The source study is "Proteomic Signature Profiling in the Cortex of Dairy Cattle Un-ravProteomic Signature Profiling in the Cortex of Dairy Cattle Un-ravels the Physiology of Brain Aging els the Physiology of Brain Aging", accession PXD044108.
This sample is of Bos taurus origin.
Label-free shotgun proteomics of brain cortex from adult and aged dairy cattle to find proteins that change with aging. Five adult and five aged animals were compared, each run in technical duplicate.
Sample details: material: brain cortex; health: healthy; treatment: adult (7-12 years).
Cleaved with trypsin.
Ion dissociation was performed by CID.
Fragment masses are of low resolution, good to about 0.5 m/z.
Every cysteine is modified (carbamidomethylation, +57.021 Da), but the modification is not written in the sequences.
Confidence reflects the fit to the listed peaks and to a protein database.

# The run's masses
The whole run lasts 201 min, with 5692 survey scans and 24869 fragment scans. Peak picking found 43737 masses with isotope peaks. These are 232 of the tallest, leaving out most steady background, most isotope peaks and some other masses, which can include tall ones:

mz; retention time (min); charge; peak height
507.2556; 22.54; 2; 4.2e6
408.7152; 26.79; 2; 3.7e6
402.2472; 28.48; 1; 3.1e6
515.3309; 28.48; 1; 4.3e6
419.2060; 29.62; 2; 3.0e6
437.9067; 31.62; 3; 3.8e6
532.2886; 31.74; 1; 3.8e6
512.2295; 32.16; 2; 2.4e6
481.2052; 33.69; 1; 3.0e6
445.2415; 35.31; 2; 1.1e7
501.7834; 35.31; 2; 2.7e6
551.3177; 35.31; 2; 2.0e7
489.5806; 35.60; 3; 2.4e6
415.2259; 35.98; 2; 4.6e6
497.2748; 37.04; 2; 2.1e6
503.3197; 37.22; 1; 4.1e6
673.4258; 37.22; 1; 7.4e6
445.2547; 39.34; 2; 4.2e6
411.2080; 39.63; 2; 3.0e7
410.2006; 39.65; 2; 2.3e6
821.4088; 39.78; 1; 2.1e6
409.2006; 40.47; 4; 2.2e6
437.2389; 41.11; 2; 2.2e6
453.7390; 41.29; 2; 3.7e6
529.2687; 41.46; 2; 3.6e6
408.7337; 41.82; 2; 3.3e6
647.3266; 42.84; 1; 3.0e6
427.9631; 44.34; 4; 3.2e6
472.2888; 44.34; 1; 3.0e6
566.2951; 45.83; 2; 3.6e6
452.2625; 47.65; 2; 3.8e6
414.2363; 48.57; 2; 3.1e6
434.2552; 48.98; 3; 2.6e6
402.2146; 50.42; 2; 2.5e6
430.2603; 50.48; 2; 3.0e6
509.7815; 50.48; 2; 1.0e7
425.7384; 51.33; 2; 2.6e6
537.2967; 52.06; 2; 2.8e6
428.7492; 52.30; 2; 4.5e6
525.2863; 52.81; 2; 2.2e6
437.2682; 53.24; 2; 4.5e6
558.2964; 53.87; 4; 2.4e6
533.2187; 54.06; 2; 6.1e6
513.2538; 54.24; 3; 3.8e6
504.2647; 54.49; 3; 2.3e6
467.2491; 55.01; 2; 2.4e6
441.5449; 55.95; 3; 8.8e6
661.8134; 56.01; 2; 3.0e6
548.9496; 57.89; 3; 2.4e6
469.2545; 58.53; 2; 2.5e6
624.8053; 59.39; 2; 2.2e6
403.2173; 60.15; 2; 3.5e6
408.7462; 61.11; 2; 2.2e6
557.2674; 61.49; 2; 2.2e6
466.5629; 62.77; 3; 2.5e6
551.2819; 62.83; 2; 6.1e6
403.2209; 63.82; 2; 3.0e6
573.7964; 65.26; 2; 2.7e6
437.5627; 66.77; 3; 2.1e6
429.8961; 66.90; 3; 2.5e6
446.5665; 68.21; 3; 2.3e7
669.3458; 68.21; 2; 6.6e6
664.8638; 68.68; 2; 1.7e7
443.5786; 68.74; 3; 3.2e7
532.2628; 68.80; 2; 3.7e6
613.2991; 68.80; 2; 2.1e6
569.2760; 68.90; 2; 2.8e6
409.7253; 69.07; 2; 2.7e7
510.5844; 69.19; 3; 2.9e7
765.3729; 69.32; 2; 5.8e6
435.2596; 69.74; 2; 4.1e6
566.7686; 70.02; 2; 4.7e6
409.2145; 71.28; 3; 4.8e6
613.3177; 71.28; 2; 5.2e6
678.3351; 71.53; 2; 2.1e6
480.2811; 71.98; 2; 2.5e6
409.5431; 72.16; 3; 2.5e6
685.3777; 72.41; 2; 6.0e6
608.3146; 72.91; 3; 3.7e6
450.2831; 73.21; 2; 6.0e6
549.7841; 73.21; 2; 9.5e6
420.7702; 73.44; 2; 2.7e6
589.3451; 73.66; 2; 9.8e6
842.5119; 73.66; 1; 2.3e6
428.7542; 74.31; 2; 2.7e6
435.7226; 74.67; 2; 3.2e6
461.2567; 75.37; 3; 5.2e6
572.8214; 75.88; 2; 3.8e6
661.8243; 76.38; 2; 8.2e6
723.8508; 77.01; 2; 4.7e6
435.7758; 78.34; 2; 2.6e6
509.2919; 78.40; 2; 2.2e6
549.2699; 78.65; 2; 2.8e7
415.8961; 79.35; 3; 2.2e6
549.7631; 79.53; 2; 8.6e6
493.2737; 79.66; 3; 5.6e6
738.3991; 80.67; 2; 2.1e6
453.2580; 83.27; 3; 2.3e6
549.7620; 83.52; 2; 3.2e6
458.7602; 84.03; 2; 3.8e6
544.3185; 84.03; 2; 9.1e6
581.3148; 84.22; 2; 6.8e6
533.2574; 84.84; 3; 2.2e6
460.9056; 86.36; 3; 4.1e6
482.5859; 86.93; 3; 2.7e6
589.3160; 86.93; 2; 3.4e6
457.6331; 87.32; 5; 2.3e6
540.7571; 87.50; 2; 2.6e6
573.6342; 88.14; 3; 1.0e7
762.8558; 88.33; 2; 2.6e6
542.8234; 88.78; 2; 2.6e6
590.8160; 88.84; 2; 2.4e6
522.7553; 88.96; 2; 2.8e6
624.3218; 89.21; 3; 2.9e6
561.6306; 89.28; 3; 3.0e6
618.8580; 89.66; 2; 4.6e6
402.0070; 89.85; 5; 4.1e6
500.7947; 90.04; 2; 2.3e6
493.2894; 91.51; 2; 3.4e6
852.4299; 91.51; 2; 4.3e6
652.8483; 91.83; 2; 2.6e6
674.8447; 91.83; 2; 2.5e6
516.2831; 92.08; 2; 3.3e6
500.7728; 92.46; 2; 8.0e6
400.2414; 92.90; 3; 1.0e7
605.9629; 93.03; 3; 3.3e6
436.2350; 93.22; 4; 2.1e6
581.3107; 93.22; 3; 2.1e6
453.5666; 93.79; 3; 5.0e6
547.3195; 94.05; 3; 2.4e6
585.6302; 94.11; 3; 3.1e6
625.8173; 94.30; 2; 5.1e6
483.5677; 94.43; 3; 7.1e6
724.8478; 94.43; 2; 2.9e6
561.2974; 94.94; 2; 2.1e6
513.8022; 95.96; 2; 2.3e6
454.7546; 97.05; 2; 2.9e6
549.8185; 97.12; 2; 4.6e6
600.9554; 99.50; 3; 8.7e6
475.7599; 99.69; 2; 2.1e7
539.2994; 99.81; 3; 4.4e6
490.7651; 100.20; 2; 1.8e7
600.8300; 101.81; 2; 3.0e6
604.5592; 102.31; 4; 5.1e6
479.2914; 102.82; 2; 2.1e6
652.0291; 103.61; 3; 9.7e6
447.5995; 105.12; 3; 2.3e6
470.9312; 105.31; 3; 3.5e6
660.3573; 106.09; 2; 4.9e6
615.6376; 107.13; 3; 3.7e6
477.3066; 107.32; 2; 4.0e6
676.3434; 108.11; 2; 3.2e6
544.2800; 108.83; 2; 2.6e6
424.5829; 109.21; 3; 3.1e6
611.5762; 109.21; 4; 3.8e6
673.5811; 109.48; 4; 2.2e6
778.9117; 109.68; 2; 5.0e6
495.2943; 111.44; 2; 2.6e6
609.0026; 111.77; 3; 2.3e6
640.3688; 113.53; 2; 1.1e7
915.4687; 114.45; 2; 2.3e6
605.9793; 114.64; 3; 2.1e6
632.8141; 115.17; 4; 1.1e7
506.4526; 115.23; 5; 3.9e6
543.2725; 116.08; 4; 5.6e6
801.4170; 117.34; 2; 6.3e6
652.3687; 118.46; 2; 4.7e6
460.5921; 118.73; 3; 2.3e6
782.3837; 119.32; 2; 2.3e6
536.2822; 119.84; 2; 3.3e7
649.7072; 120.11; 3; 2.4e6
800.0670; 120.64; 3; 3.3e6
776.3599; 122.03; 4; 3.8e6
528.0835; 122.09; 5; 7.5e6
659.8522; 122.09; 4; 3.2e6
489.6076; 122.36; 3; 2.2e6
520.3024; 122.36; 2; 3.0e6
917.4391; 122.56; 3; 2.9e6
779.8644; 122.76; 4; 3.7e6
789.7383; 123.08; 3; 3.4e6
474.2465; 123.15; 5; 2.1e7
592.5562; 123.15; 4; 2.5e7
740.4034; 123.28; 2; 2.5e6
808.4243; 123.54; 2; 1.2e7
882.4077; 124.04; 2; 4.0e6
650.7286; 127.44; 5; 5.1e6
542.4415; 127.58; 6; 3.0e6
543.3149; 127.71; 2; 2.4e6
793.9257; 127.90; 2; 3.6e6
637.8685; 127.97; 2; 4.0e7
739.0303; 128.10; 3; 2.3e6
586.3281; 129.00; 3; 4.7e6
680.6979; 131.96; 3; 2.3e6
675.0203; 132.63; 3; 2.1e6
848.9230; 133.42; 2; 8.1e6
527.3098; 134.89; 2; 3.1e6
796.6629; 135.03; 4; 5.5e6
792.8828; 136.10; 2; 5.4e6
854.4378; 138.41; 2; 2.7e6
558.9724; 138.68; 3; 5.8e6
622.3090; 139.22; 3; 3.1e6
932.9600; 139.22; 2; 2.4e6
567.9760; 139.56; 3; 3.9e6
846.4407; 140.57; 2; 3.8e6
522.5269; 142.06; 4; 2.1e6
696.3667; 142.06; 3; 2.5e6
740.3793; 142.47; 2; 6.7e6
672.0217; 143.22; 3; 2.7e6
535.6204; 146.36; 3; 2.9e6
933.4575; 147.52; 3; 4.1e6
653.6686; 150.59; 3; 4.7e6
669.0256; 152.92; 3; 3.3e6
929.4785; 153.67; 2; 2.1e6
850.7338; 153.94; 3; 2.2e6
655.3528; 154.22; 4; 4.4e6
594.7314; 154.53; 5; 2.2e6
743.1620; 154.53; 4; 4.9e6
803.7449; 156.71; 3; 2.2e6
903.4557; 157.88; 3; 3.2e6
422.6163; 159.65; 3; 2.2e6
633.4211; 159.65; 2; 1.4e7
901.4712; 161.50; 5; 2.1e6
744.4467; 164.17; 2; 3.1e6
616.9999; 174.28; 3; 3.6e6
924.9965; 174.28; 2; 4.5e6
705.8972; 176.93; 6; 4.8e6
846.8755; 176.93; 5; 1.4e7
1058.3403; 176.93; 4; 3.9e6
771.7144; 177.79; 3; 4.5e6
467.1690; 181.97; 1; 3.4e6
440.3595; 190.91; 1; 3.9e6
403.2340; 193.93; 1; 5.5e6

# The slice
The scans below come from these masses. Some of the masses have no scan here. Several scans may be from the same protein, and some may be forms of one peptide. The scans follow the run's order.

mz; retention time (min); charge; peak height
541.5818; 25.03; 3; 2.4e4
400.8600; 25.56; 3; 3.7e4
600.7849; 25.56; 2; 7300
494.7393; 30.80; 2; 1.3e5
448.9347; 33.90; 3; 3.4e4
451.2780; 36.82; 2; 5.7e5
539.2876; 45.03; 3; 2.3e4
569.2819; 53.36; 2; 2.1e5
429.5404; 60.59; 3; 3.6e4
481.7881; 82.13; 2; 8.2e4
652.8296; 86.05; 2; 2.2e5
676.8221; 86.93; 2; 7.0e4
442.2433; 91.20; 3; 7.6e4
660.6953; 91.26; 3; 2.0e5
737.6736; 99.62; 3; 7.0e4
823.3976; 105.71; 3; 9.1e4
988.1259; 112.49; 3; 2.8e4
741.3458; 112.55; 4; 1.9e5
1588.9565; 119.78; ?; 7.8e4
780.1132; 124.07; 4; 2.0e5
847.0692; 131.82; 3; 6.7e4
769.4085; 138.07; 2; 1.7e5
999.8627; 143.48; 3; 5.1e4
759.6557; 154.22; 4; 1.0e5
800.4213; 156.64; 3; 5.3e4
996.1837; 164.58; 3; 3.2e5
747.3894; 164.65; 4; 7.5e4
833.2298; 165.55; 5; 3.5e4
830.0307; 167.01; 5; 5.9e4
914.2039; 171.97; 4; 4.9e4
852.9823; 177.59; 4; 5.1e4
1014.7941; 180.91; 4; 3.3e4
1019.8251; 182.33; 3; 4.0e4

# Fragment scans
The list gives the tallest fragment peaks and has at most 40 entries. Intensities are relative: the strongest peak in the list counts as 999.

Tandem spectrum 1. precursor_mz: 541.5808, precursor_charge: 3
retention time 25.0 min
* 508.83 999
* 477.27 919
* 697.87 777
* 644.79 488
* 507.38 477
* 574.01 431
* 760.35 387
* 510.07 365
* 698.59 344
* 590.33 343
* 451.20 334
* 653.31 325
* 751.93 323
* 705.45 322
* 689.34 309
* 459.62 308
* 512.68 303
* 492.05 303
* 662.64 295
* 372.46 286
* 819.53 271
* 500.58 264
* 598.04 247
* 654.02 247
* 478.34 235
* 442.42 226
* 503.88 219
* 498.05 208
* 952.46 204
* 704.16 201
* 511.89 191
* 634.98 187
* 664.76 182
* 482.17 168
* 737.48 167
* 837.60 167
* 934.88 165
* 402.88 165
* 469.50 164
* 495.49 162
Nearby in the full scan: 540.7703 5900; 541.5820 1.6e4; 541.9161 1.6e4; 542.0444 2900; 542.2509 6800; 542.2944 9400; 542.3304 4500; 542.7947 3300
Putative peptide: NNAEHHTNDISSQR
Estimated probability: 99%
Alternative assignments: n/a
What each peak is:
- y4, 477.27
- y5, 590.33
- y6, 705.45
- y7, 819.53
- y10²⁺, 598.04
- y11²⁺, 662.64
- y12²⁺, 697.87
- y13³⁺, 503.88
- b7²⁺, 402.88
- b8²⁺, 459.62
- b10²⁺, 574.01
- y4 M+1, 478.34

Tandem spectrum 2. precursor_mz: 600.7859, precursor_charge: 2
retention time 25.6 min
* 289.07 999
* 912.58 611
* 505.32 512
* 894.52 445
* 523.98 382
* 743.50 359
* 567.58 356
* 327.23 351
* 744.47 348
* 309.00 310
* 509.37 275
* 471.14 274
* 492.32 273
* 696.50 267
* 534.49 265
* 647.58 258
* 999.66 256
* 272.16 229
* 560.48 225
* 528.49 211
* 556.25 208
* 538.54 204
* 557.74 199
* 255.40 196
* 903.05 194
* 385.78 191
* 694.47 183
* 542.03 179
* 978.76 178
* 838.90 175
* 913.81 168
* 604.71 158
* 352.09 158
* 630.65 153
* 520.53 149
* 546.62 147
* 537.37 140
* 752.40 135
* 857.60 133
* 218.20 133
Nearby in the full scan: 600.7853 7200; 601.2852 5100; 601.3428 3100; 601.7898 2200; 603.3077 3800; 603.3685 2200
Putative peptide: SLQEHTTDNR
Estimated probability: 90%
Alternative assignments: n/a
What each peak is:
- y4, 505.32
- y6, 743.50
- b6, 696.50
- b8, 912.58
- b8-H2O, 894.52

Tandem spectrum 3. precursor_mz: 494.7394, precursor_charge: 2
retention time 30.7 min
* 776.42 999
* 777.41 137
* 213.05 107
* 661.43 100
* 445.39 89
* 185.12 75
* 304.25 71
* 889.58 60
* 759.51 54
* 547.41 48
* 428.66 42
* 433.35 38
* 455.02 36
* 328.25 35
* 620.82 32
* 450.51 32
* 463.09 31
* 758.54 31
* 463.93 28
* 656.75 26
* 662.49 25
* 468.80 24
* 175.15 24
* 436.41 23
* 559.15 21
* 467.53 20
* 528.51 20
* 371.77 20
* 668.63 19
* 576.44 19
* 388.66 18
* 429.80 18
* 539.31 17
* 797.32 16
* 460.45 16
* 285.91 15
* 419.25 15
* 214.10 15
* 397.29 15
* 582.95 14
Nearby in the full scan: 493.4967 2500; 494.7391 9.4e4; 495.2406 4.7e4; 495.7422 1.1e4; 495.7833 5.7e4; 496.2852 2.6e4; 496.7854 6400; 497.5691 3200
Putative peptide: VLDNNEER
Estimated probability: 99%
Alternative assignments: n/a
What each peak is:
- y1, 175.15
- y2, 304.25
- y3, 433.35
- y4, 547.41
- y5, 661.43
- y6, 776.42
- y7, 889.58
- y7²⁺, 445.39
- b2, 213.05
- b3, 328.25
- y6-H2O, 758.54
- y6-NH3, 759.51
- a2, 185.12
- y5 M+1, 662.49
- y6 M+1, 777.41

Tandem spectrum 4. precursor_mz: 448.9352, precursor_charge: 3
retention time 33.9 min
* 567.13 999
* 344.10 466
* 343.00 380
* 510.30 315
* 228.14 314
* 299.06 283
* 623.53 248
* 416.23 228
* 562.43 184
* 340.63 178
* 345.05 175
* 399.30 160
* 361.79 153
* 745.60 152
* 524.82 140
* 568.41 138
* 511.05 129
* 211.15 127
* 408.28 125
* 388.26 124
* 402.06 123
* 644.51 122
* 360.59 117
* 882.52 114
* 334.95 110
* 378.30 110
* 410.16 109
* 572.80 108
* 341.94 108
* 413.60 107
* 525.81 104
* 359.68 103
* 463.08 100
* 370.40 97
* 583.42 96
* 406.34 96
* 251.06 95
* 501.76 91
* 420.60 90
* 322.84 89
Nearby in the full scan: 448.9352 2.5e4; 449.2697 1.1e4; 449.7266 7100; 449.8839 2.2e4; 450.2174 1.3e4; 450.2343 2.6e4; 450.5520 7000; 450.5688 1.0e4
Putative peptide: VLLHHAANSVKR
Estimated probability: 99%
Alternative assignments: n/a
What each peak is:
- y7, 745.60
- y8, 882.52
- y9²⁺, 510.30
- y10²⁺, 567.13
- y11²⁺, 623.53
- y11³⁺, 416.23

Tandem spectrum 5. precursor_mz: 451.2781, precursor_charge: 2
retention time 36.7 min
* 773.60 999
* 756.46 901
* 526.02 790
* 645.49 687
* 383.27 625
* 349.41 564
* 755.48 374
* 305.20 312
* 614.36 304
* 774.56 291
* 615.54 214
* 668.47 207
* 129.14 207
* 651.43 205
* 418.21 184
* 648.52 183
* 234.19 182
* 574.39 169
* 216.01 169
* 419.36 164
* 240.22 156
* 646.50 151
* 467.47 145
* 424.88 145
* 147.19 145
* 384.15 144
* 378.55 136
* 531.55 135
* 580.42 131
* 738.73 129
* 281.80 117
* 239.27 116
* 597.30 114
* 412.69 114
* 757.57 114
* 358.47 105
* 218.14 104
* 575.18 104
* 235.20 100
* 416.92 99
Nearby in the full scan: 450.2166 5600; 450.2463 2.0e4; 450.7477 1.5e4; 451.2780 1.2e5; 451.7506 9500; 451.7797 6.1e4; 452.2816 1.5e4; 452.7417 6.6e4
Putative peptide: KQNLLASK
Estimated probability: 99%
Alternative assignments: n/a
What each peak is:
- y1, 147.19
- y2, 234.19
- y3, 305.20
- y4, 418.21
- y6, 645.49
- y7, 773.60
- b5, 597.30
- b6, 668.47
- b7, 755.48
- y1-H2O, 129.14
- y7-NH3, 756.46
- b2-H2O, 239.27
- b2-NH3, 240.22
- b5-NH3, 580.42
- b6-NH3, 651.43
- y6 M+1, 646.50
- y7-NH3 M+1, 757.57
- y7 M+1, 774.56

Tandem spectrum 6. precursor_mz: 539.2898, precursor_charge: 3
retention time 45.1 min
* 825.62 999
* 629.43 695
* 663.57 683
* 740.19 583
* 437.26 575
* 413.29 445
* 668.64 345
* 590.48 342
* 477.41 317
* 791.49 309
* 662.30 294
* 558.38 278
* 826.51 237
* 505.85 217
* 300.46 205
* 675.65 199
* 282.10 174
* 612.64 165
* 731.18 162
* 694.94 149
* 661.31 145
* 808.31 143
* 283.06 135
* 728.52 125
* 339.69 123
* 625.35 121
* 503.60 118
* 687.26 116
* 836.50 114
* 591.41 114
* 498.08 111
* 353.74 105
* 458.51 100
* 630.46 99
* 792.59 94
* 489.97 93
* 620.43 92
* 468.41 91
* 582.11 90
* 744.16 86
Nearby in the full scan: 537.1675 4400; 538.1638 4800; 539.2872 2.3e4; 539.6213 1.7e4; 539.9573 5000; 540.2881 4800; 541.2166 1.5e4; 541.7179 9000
Putative peptide: HEAVPEKPVAAENPK
Estimated probability: 99%
Alternative assignments: n/a
What each peak is:
- y5, 558.38
- y6, 629.43
- y7, 728.52
- y8, 825.62
- y8²⁺, 413.29
- y9²⁺, 477.41
- y11²⁺, 590.48
- y13²⁺, 675.65
- y14²⁺, 740.19
- b4, 437.26
- b7, 791.49
- b13²⁺, 687.26
- y6 M+1, 630.46
- b7 M+1, 792.59
- y8 M+1, 826.51

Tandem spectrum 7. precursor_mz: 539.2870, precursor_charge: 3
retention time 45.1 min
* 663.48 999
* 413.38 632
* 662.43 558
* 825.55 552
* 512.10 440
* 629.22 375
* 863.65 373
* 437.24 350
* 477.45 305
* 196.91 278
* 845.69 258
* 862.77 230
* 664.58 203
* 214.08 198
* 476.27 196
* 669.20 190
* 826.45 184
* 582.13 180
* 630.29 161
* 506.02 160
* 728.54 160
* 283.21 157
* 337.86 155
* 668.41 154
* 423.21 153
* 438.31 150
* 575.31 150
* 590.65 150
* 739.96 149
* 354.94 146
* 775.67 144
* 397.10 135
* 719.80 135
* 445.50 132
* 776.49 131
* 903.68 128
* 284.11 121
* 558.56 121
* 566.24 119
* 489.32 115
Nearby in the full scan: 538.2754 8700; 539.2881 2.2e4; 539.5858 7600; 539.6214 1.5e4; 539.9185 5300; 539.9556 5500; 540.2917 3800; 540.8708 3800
Same precursor as scan 6 and at about the same time. Recurring here: scan 6's y5, y6, y7, y8, y8²⁺, y9²⁺, y11²⁺ and y14²⁺.
Putative peptide: HEAVPEKPVAAENPK
Estimated probability: 99%
Alternative assignments: n/a
What each peak is:
- y5, 558.56
- y6, 629.22
- y7, 728.54
- y8, 825.55
- y8²⁺, 413.38
- y9²⁺, 477.45
- y11²⁺, 590.65
- y14²⁺, 739.96
- b4, 437.24
- b6, 663.48
- y6 M+1, 630.29
- b6 M+1, 664.58
- y8 M+1, 826.45

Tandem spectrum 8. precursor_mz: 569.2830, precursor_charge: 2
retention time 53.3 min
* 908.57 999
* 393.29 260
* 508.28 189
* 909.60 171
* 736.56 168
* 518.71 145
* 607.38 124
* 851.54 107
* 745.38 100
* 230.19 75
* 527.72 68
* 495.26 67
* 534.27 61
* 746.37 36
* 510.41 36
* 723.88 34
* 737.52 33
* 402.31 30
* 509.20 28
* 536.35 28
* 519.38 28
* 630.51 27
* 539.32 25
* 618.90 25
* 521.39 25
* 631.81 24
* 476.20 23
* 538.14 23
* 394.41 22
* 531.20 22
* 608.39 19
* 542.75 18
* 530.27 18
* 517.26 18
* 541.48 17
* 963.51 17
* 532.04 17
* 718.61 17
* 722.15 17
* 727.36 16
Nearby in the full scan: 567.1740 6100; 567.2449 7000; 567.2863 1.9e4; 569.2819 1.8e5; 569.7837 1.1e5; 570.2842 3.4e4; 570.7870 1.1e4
Putative peptide: TKGDEVDFAR
Estimated probability: 99%
Alternative assignments: n/a
What each peak is:
- y3, 393.29
- y4, 508.28
- y5, 607.38
- y6, 736.56
- y7, 851.54
- y8, 908.57
- y9²⁺, 518.71
- b2, 230.19
- b4, 402.31
- b5, 531.20
- b6, 630.51
- b7, 745.38
- b9, 963.51
- y3 M+1, 394.41
- y4 M+1, 509.20
- y5 M+1, 608.39
- y6 M+1, 737.52
- b7 M+1, 746.37
- y8 M+1, 909.60

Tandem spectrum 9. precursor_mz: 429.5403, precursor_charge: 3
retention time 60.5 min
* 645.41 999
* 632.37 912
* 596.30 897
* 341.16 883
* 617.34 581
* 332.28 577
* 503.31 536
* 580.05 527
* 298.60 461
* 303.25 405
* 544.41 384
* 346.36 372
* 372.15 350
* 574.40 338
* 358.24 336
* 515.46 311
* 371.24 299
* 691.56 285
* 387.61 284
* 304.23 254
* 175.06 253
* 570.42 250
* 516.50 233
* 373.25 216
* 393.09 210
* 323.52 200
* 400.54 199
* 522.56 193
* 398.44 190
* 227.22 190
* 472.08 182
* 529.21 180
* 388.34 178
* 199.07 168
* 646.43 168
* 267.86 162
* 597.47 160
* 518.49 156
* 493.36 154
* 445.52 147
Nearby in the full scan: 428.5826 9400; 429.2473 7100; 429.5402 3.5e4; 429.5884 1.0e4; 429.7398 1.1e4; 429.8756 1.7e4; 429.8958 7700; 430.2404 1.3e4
Putative peptide: GSKGDVFYEER
Estimated probability: 99%
Alternative assignments: n/a
What each peak is:
- y1, 175.06
- y4, 596.30
- y5²⁺, 372.15
- b6, 544.41
- b7, 691.56
- b7²⁺, 346.36
- y4 M+1, 597.47

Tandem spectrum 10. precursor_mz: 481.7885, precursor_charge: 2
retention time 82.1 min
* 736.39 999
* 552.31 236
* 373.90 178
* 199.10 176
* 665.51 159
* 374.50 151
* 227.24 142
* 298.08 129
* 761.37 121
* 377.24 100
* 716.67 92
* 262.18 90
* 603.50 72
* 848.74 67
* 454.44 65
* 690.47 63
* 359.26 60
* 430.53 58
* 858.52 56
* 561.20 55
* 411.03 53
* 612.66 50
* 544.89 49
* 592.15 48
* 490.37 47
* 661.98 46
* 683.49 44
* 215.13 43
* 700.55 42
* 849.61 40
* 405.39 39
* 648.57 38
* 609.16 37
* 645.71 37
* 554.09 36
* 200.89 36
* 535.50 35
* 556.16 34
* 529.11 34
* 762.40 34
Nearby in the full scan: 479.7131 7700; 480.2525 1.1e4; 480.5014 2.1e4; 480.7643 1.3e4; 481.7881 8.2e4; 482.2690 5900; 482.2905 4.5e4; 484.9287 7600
Putative peptide: LIALYNQK
Estimated probability: 99%
Alternative assignments: n/a
What each peak is:
- y4, 552.31
- y5, 665.51
- y6, 736.39
- b2, 227.24
- b3, 298.08
- a2, 199.10

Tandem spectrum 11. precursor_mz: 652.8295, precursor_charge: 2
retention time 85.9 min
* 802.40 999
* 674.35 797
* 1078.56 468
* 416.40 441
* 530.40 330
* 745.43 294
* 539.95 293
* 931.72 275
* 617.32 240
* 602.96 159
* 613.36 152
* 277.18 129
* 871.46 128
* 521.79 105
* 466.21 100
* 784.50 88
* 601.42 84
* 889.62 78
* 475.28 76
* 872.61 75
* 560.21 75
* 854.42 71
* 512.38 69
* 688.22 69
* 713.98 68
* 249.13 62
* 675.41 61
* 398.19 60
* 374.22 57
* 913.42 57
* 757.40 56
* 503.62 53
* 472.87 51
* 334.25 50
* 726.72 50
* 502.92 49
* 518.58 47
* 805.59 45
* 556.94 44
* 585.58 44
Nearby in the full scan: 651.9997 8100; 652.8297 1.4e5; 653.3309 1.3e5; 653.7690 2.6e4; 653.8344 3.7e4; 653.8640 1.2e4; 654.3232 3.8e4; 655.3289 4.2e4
Putative peptide: LLFEGAGSNPGDK
Estimated probability: 99%
Alternative assignments: n/a
What each peak is:
- y4, 416.40
- y5, 530.40
- y6, 617.32
- y7, 674.35
- y8, 745.43
- y9, 802.40
- y10, 931.72
- y10²⁺, 466.21
- y11, 1078.56
- y11²⁺, 539.95
- b3, 374.22
- b5, 560.21
- b9, 889.62
- y4-H2O, 398.19
- y5-H2O, 512.38
- y9-H2O, 784.50
- y10-H2O, 913.42
- b6-H2O, 613.36
- b8-H2O, 757.40
- b9-H2O, 871.46
- a4, 475.28
- y7 M+1, 675.41

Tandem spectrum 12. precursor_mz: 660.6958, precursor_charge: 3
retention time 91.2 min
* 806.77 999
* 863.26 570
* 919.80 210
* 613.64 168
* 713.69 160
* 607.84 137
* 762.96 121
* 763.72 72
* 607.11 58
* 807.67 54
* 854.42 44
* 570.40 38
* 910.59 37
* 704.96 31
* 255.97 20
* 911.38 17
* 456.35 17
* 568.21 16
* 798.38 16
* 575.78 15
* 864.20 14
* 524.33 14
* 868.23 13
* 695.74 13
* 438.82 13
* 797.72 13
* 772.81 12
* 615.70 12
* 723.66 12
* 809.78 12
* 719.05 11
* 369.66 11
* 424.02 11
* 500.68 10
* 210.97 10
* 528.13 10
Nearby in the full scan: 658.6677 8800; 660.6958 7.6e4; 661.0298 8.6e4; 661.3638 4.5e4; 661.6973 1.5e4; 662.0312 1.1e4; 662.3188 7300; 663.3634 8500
Putative peptide: AALLSVQYSSTSSDKPVVK
Estimated probability: 99%
Alternative assignments: n/a
What each peak is:
- y5, 570.40
- y13²⁺, 713.69
- y14²⁺, 762.96
- y15²⁺, 806.77
- y16²⁺, 863.26
- y17²⁺, 919.80
- y17³⁺, 613.64
- y17-H2O²⁺, 910.59

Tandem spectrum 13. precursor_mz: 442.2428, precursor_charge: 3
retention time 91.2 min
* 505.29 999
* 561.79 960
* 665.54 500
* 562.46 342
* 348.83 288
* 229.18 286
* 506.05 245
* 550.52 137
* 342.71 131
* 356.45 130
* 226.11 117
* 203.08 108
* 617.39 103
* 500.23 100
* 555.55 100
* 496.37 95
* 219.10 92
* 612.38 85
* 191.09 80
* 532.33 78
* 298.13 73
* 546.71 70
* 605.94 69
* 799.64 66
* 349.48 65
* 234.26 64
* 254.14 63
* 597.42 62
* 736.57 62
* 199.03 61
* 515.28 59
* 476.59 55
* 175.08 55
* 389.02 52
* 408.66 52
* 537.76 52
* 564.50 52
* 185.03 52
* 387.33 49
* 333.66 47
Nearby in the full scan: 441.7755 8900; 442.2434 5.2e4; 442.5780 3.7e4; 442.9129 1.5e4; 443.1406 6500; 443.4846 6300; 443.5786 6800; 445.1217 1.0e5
Putative peptide: TTLPLDALHESK
Estimated probability: 99%
Alternative assignments: n/a
What each peak is:
- y2, 234.26
- y4, 500.23
- y6²⁺, 342.71
- y6³⁺, 229.18
- y9²⁺, 505.29
- y10²⁺, 561.79
- y11²⁺, 612.38
- b2, 203.08
- b7²⁺, 356.45
- y9-H2O²⁺, 496.37
- b2-H2O, 185.03
- a2, 175.08

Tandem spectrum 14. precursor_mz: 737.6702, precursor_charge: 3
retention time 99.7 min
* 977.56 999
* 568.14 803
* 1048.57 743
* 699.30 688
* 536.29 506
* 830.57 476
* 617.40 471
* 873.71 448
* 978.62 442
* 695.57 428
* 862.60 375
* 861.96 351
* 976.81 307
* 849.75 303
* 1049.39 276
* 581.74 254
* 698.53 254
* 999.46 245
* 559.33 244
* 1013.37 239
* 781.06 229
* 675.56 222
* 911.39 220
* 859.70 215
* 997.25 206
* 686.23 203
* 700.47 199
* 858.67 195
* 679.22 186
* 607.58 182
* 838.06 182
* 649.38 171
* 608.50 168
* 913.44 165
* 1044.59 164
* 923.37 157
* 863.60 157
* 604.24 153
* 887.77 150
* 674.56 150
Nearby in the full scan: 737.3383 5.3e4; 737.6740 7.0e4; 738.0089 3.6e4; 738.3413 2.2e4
Putative peptide: ADDYEQVKNVADYYPEYK via the M+1 peak
Estimated probability: 85%
Alternative assignments: something unlisted (15%)
What each peak is:
- y4, 536.29
- y5, 699.30
- y6, 862.60
- y7, 977.56
- y8, 1048.57
- y11²⁺, 695.57
- y14²⁺, 873.71
- b10²⁺, 581.74
- b11²⁺, 617.40
- b14²⁺, 838.06
- y5 M+1, 700.47
- y6 M+1, 863.60
- y7 M+1, 978.62
- y8 M+1, 1049.39

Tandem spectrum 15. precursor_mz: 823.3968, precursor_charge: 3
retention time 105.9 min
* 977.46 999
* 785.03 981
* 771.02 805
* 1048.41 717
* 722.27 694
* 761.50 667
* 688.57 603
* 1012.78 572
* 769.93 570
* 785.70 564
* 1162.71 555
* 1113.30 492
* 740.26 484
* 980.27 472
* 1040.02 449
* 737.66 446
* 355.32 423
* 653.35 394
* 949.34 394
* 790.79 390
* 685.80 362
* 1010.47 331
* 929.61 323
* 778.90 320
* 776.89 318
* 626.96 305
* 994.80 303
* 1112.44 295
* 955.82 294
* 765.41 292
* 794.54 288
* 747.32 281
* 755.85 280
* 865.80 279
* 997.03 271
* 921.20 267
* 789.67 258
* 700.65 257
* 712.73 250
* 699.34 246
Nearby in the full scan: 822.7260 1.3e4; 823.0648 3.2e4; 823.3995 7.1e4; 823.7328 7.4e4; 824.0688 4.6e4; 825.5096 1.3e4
Putative peptide: KAAAPAPEEELDECEQ[+0.9840]ALAAEPK
Estimated probability: 55%
Alternative assignments: KAAAPAPEEELDECEQALAAEPK via the M+1 peak (20%); something unlisted (25%)
What each peak is, taking the likeliest candidate:
- y7, 699.34
- y13²⁺, 737.66
- y17²⁺, 980.27
- b17²⁺, 921.20
- b18²⁺, 977.46
- b19²⁺, 1012.78
- b20²⁺, 1048.41
- b21²⁺, 1113.30
- b14-H2O²⁺, 747.32

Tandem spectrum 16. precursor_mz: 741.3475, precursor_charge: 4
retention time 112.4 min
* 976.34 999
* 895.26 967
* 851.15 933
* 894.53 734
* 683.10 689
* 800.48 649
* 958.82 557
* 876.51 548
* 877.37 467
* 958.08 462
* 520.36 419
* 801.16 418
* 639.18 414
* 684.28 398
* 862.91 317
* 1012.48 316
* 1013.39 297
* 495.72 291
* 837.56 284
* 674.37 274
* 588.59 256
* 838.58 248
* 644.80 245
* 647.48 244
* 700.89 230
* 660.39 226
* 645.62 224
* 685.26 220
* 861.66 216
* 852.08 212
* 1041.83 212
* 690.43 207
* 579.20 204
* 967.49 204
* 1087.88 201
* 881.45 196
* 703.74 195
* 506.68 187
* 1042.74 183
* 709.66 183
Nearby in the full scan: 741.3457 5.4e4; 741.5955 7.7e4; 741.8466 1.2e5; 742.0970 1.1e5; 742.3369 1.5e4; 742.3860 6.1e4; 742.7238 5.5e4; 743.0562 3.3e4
Putative peptide: YKVEYPTMYSTDPENGHIFNCIQR
Estimated probability: 90%
Alternative assignments: n/a
What each peak is:
- y5, 690.43
- y6, 837.56
- y12³⁺, 495.72
- y13²⁺, 800.48
- y14²⁺, 851.15
- y15²⁺, 894.53
- y16²⁺, 976.34
- y17²⁺, 1041.83
- b4, 520.36
- b7, 881.45
- b8, 1012.48
- b8²⁺, 506.68
- b9²⁺, 588.59
- b18³⁺, 709.66

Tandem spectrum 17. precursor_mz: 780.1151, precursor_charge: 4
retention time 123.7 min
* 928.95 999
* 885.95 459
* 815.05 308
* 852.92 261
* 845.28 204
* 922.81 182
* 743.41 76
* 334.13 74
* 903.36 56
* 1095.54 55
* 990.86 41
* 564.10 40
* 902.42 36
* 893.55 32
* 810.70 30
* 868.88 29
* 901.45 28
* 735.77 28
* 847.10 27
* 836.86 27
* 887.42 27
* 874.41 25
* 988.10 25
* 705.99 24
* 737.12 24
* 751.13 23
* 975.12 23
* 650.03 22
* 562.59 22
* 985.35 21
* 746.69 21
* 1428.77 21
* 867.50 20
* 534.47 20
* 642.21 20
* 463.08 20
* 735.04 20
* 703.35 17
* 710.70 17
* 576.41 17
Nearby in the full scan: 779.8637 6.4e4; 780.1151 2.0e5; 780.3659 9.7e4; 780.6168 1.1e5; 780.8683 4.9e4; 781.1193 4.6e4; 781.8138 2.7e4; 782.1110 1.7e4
Putative peptide: FWEVISDEHGIDPTGTYHGDSDLQLER via the M+1 peak
Estimated probability: 25%
Alternative assignments: FWEVISDEHGIDPTGTYHGDSDLQ[+0.9840]LER (15%); something unlisted (60%)
What each peak is, taking the likeliest candidate:
- y15²⁺, 845.28
- y16²⁺, 902.42
- y22³⁺, 815.05
- b2, 334.13
- b3, 463.08
- b12, 1428.77
- y25-H2O³⁺ or y25-NH3³⁺, 922.81

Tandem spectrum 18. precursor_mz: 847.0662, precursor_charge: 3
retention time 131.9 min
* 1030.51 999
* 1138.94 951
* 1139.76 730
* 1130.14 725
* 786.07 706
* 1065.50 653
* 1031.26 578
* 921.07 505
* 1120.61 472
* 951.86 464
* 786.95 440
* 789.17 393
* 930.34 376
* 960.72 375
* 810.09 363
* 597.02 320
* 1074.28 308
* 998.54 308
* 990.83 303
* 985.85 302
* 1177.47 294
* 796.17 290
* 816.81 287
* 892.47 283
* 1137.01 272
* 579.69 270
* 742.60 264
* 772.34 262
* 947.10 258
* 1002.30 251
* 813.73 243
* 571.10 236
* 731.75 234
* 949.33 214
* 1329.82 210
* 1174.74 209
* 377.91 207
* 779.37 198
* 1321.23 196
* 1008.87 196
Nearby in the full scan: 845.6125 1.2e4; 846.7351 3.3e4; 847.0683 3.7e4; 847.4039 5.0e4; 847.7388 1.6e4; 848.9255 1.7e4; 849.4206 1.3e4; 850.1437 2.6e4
Putative peptide: MMESGTTMVSYQPLGDKVNFFR via the M+1 peak
Estimated probability: 40%
Alternative assignments: MMESGTTMVSYQ[+0.9840]PLGDKVNFFR (25%); MMESGTTMVSYQPLGDKVN[+0.9840]FFR (15%); something unlisted (20%)
What each peak is, taking the likeliest candidate:
- y10²⁺, 597.02
- y12²⁺, 742.60
- y13²⁺, 786.07
- y16²⁺, 951.86
- y17²⁺, 1002.30
- y18²⁺, 1030.51
- y19²⁺, 1074.28
- y20²⁺, 1138.94

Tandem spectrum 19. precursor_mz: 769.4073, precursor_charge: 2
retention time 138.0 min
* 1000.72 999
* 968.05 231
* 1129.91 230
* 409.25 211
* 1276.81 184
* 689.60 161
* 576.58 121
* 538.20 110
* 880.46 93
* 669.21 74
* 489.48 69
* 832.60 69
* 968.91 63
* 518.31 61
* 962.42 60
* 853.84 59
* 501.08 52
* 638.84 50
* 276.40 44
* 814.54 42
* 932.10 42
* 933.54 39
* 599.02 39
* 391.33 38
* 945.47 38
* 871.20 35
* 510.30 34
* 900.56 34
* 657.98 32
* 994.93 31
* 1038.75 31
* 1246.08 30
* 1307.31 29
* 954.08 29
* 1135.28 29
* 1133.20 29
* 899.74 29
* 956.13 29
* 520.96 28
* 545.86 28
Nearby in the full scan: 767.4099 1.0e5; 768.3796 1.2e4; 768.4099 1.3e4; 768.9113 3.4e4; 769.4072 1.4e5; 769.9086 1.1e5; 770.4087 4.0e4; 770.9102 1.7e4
Putative peptide: NFFEPTLLSNVTR
Estimated probability: 99%
Alternative assignments: n/a
What each peak is:
- y2, 276.40
- y4, 489.48
- y5, 576.58
- y6, 689.60
- y9, 1000.72
- y9²⁺, 501.08
- y10, 1129.91
- y11, 1276.81
- b3, 409.25
- b4, 538.20
- b3-H2O, 391.33
- b7-NH3, 832.60
- a4, 510.30

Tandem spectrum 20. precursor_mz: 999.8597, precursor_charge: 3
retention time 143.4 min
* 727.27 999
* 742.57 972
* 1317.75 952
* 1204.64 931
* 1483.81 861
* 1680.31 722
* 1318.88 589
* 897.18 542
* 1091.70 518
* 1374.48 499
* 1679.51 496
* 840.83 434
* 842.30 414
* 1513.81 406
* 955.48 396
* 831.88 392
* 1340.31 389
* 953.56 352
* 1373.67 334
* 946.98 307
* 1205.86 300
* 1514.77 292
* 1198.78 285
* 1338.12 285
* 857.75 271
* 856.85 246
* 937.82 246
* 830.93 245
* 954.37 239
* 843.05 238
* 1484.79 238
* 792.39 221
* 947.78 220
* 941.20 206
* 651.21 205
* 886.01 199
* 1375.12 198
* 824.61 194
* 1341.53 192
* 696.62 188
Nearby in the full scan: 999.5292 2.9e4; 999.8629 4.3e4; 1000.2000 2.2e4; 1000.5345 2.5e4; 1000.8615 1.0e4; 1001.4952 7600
Putative peptide: no peptide assigned

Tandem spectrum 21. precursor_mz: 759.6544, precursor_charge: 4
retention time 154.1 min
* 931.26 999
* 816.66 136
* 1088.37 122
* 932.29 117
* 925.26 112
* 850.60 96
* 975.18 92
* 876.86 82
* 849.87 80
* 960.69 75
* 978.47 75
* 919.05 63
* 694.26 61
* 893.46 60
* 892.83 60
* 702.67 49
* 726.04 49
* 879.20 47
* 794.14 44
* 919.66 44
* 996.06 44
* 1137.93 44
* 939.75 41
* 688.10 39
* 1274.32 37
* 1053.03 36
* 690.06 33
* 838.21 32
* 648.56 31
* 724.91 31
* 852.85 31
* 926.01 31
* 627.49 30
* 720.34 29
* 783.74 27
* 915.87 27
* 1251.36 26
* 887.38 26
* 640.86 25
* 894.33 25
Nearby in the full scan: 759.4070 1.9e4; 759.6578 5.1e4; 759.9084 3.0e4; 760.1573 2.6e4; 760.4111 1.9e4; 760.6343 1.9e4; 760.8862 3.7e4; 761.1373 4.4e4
Putative peptide: LMNETTAVALAYGIYKQDLPALEEKPR via the M+1 peak
Estimated probability: 75%
Alternative assignments: LMN[+0.9840]ETTAVALAYGIYKQDLPALEEKPR (10%); something unlisted (15%)
What each peak is, taking the likeliest candidate:
- y13²⁺, 794.14
- y14²⁺, 850.60
- y15²⁺, 879.20
- y16²⁺, 960.69
- y17²⁺, 996.06
- y23²⁺, 1274.32
- y23³⁺, 849.87
- b14²⁺, 724.91
- b9 or y25³⁺, 931.26
- y19²⁺ or b20-H2O²⁺, 1088.37

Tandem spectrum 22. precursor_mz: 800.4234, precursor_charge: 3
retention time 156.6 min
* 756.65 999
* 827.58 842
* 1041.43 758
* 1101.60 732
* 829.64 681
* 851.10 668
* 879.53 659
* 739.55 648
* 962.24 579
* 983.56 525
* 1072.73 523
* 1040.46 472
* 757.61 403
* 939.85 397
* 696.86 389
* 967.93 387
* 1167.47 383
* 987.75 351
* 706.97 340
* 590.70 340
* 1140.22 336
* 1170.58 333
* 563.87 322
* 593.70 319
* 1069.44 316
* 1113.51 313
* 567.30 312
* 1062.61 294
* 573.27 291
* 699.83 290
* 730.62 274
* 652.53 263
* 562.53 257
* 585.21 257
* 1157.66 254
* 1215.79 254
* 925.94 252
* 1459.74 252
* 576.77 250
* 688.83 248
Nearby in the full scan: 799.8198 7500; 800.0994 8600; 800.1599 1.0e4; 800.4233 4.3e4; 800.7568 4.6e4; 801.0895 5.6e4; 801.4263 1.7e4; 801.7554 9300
Putative peptide: EKPDDPLNYLIGGCAGGLILGAR
Estimated probability: 90%
Alternative assignments: n/a
What each peak is:
- y7, 699.83
- y8, 756.65
- y9, 827.58
- y10, 987.75
- y12, 1101.60
- b5, 585.21
- b9, 1072.73
- b10²⁺, 593.70
- b13²⁺, 706.97
- b16²⁺, 851.10
- b17²⁺, 879.53
- b22²⁺, 1113.51
- y21-H2O²⁺, 1062.61
- a10, 1157.66
- y8 M+1, 757.61

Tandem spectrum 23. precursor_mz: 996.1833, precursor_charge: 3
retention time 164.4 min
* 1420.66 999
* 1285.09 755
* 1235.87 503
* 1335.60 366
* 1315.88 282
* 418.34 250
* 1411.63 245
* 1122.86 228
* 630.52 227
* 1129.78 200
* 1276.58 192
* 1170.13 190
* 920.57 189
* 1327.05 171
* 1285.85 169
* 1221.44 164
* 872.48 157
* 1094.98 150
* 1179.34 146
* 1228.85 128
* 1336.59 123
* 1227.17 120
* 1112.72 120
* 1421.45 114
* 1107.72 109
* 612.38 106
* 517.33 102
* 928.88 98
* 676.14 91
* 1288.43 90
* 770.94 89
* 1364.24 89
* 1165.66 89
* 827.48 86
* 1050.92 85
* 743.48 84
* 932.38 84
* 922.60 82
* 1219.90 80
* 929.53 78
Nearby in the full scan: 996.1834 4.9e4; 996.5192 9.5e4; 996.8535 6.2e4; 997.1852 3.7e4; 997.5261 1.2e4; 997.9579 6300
Putative peptide: QFAAIHAEAPEFVEMSVEQEILVTGIK
Estimated probability: 99%
Alternative assignments: n/a
What each peak is:
- y5, 517.33
- y6, 630.52
- y7, 743.48
- y10, 1129.78
- y11, 1228.85
- y12, 1315.88
- b11, 1165.66
- b14²⁺, 770.94
- b17²⁺, 929.53
- b20²⁺, 1122.86
- b21²⁺, 1179.34
- b22²⁺, 1235.87
- b24²⁺, 1335.60
- b25²⁺, 1364.24
- b26²⁺, 1420.66
- y10-NH3, 1112.72
- y22-H2O²⁺, 1219.90
- b9-NH3, 922.60
- b15-H2O²⁺, 827.48
- b17-H2O²⁺, 920.57
- b21-H2O²⁺, 1170.13
- y4 or b4, 418.34
- y23²⁺ or b23²⁺, 1285.09

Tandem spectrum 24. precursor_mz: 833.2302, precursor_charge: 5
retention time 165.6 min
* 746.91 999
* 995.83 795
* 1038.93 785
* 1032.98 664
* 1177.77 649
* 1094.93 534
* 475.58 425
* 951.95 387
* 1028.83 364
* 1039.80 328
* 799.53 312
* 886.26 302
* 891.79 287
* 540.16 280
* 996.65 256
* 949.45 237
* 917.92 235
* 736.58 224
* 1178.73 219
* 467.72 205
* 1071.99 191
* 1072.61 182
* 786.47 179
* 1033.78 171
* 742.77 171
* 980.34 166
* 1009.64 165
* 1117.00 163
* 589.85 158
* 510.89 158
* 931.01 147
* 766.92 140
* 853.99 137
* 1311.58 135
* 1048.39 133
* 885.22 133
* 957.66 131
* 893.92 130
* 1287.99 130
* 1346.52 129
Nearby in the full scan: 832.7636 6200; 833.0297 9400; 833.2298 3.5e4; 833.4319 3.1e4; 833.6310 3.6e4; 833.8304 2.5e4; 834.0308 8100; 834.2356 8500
Putative peptide: VMDRP[+15.9949]GNYVEPTIVTGLDHDASIVHTETFAPILYVFK via the M+1 peak
Estimated probability: 45%
Alternative assignments: VM[+15.9949]DRPGNYVEPTIVTGLDHDASIVHTETFAPILYVFK via the M+1 peak (15%); something unlisted (40%)
What each peak is, taking the likeliest candidate:
- y19²⁺, 1094.93
- y23²⁺, 1287.99
- y27³⁺, 995.83
- y28³⁺, 1038.93
- y29³⁺, 1071.99
- b7, 786.47
- b8, 949.45
- b8²⁺, 475.58
- b9, 1048.39
- b10, 1177.77
- b10 M+1, 1178.73

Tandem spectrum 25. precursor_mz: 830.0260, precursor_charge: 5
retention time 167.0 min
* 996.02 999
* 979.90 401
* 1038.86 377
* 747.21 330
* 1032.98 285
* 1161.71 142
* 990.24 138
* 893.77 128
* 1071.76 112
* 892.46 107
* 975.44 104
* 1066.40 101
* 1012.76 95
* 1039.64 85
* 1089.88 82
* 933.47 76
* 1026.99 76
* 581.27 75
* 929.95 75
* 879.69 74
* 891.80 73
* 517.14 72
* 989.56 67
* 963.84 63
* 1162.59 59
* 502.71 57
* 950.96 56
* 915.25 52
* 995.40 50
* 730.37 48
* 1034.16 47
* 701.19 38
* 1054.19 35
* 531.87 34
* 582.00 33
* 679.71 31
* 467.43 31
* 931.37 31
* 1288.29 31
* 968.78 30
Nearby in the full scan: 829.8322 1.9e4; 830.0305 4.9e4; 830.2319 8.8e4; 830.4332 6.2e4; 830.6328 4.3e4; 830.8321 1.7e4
Putative peptide: VMDRPGNYVEPTIVTGLDHDASIVHTETFAPILYVFK via the M+1 peak
Estimated probability: 20%
Alternative assignments: VMDRPGN[+0.9840]YVEPTIVTGLDHDASIVHTETFAPILYVFK (15%); something unlisted (65%)
What each peak is, taking the likeliest candidate:
- y7, 879.69
- y17²⁺, 968.78
- y19³⁺, 730.37
- y27³⁺, 996.02
- y28³⁺, 1038.86
- y29³⁺, 1071.76
- b8, 933.47
- b8²⁺, 467.43
- b10, 1161.71
- b18²⁺, 979.90
- b30³⁺, 1089.88
- b10 M+1, 1162.59

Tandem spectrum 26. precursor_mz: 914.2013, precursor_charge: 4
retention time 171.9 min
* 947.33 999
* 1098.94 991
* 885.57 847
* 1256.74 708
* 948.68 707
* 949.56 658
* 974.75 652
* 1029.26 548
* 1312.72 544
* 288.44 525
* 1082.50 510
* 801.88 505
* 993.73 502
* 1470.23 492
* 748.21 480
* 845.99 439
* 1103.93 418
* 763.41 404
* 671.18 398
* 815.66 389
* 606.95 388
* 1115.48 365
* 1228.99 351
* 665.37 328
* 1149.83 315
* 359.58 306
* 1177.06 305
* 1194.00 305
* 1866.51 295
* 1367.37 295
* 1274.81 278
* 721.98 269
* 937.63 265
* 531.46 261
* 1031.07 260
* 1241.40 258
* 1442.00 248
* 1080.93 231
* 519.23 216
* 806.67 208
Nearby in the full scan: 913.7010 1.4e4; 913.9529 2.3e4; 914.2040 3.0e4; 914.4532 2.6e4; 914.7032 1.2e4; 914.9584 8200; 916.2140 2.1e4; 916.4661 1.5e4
Putative peptide: no peptide assigned

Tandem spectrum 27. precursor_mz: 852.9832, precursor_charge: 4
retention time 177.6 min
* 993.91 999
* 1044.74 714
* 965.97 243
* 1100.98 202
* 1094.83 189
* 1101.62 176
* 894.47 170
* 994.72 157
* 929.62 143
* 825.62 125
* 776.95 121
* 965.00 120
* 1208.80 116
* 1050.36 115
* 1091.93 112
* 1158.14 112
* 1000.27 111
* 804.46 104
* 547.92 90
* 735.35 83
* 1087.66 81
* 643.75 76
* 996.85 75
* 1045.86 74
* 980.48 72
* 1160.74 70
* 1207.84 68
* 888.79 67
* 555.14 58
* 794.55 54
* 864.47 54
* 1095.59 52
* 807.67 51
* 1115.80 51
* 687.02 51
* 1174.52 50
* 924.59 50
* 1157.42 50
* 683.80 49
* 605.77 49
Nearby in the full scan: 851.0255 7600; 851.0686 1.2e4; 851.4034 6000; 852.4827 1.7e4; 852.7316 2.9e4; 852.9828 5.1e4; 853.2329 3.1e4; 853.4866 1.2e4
Putative peptide: AVLSKEYGFVILTGAASFLMVTHLAINVSKAR via the M+2 peak
Estimated probability: 55%
Alternative assignments: AVLSKEYGFVILTGAASFLMVTHLAIN[+0.9840]VSKAR via the M+1 peak (35%)
What each peak is, taking the likeliest candidate:
- y14²⁺, 776.95
- y16²⁺, 894.47
- y17²⁺, 929.62
- y18²⁺, 965.00
- y19²⁺, 993.91
- y21²⁺, 1100.98
- y22²⁺, 1157.42
- b10, 1094.83
- b10²⁺, 547.92
- b11, 1207.84
- b20²⁺, 1050.36

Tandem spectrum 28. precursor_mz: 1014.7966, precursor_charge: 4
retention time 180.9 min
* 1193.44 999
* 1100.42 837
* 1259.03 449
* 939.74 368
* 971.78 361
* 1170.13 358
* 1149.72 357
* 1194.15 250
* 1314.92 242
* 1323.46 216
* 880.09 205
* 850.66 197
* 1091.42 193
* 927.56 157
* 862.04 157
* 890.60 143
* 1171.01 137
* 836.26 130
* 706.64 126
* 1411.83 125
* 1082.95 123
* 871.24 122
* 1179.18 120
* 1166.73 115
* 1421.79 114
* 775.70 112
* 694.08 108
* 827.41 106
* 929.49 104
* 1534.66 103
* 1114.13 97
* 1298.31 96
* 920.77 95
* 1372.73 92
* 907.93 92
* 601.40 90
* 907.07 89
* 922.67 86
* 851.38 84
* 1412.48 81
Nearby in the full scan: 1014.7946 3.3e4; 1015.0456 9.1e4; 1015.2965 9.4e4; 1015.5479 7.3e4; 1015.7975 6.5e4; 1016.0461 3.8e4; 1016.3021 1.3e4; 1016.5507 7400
Putative peptide: QFAAIHAEAPEFVEMSVEQEILVTGIKVVDLLAPYAK
Estimated probability: 90%
Alternative assignments: n/a
What each peak is:
- y7, 775.70
- y8, 890.60
- y13²⁺, 694.08
- y17²⁺, 907.07
- y18²⁺, 971.78
- y20²⁺, 1100.42
- y21²⁺, 1149.72
- y22²⁺, 1193.44
- y23²⁺, 1259.03
- y24²⁺, 1323.46
- y25²⁺, 1372.73
- b9, 939.74
- b13, 1411.83
- b13²⁺, 706.64
- b16²⁺, 880.09
- b17²⁺, 929.49
- b21²⁺, 1179.18
- b28²⁺, 1534.66
- y20-H2O²⁺, 1091.42
- y16²⁺ or b8-H2O, 850.66
- b32³⁺ or b21-H2O²⁺, 1170.13

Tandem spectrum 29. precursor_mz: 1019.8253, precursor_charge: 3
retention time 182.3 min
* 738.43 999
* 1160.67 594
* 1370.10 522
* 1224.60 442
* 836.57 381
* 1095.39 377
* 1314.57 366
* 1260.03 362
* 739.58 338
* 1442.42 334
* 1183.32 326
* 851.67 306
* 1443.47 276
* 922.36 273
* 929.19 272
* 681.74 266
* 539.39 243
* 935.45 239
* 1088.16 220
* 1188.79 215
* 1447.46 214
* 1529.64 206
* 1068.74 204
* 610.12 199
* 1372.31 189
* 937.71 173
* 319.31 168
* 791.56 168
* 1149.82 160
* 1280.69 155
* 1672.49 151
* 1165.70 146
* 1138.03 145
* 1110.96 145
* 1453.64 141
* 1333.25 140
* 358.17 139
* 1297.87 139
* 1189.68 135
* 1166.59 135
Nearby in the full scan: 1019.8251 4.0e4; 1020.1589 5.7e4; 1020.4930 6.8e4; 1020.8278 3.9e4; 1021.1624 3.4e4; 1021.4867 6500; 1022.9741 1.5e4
Putative peptide: NGPEYASFFAVMGASAAMVFSALGAAYGTAK
Estimated probability: 90%
Alternative assignments: n/a
What each peak is:
- y3, 319.31
- y5, 539.39
- y6, 610.12
- y8, 738.43
- y9, 851.67
- y10, 922.36
- y20²⁺, 937.71
- b11, 1183.32
- b12, 1314.57
- b14, 1442.42
- b15, 1529.64
- b17²⁺, 836.57
- b21²⁺, 1068.74
- b23²⁺, 1160.67
- b24²⁺, 1188.79
- b25²⁺, 1224.60
- b26²⁺, 1260.03
- b28²⁺, 1370.10
- y4-H2O, 358.17
- y20-H2O²⁺, 929.19
- b30-H2O²⁺, 1447.46
- y8 M+1, 739.58
- b14 M+1, 1443.47

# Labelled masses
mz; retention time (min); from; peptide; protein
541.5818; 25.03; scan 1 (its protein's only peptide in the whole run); NNAEHHTNDISSQR; EPB42 (rests on one peptide)
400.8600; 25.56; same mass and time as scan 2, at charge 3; SLQEHTTDNR; SYNJ1
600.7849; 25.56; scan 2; SLQEHTTDNR; SYNJ1
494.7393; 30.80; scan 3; VLDNNEER; GAD2
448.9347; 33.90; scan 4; VLLHHAANSVKR; ALDH5A1
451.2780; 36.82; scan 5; KQNLLASK; SPTBN1
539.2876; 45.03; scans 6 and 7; HEAVPEKPVAAENPK; RTN3
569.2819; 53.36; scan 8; TKGDEVDFAR; DDAH1
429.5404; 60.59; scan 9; GSKGDVFYEER; HEBP1
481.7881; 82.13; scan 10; LIALYNQK; VAT1L
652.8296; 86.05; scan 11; LLFEGAGSNPGDK; ATP6V0D1
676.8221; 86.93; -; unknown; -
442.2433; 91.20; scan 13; TTLPLDALHESK; RTN3
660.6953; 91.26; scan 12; AALLSVQYSSTSSDKPVVK; HEPACAM
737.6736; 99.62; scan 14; ADDYEQVKNVADYYPEYK via the M+1 peak; ATP6V0D1
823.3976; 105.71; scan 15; KAAAPAPEEELDECEQ[+0.9840]ALAAEPK (uncertain); EEF1G, if the peptide is right
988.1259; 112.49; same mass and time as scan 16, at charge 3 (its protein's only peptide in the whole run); YKVEYPTMYSTDPENGHIFNCIQR; MGST3 (rests on one peptide)
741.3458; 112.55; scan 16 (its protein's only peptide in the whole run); YKVEYPTMYSTDPENGHIFNCIQR; MGST3 (rests on one peptide)
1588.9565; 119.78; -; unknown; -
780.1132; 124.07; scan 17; FWEVISDEHGIDPTGTYHGDSDLQLER via the M+1 peak (only a guess); TUBB4B (or a close relative), if the peptide is right
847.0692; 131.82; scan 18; MMESGTTMVSYQPLGDKVNFFR via the M+1 peak (only a guess); GAD2, if the peptide is right
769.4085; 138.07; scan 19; NFFEPTLLSNVTR; ALDH5A1
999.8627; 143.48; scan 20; unknown; -
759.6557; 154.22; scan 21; LMNETTAVALAYGIYKQDLPALEEKPR via the M+1 peak (modification uncertain); HSPA4
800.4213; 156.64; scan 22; EKPDDPLNYLIGGCAGGLILGAR; NDUFA11
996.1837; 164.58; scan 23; QFAAIHAEAPEFVEMSVEQEILVTGIK; ATP5F1B
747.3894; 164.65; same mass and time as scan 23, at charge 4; QFAAIHAEAPEFVEMSVEQEILVTGIK; ATP5F1B
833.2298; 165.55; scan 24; VMDRP[+15.9949]GNYVEPTIVTGLDHDASIVHTETFAPILYVFK via the M+1 peak (only a guess); ALDH7A1, if the peptide is right
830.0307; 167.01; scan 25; VMDRPGNYVEPTIVTGLDHDASIVHTETFAPILYVFK via the M+1 peak (only a guess); ALDH7A1, if the peptide is right
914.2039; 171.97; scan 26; unknown; -
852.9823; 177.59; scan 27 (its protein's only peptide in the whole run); AVLSKEYGFVILTGAASFLMVTHLAINVSKAR via the M+2 peak (uncertain); MGST3 (rests on one peptide)
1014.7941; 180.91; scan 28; QFAAIHAEAPEFVEMSVEQEILVTGIKVVDLLAPYAK; ATP5F1B
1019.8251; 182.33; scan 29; NGPEYASFFAVMGASAAMVFSALGAAYGTAK; ATP6V0C

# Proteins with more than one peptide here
- Scans 4 and 19: 2 peptides of Succinate-semialdehyde dehydrogenase (ALDH5A1, A0AAA9TXM1). These scans cover residues 282-293 and 409-421 of its 526 residues.
- Scans 6, 7 and 13: 2 peptides of Reticulon (RTN3, A0AAA9SSQ7). These scans cover residues 595-609 and 681-692 of its 1028 residues.
- Scans 11 and 14: 2 peptides of V-type proton ATPase subunit d 1 (ATP6V0D1, P61420). These scans cover residues 258-288 of its 351 residues.
- Scans 16 and 27: 2 peptides of Glutathione S-transferase 3, mitochondrial (MGST3, Q3T100). These scans cover residues 2-33 and 36-59 of its 152 residues.
- Scans 23 and 28: 2 peptides of ATP synthase F(1) complex catalytic subunit beta, mitochondrial (ATP5F1B, P00829). These scans cover residues 162-198 of its 528 residues.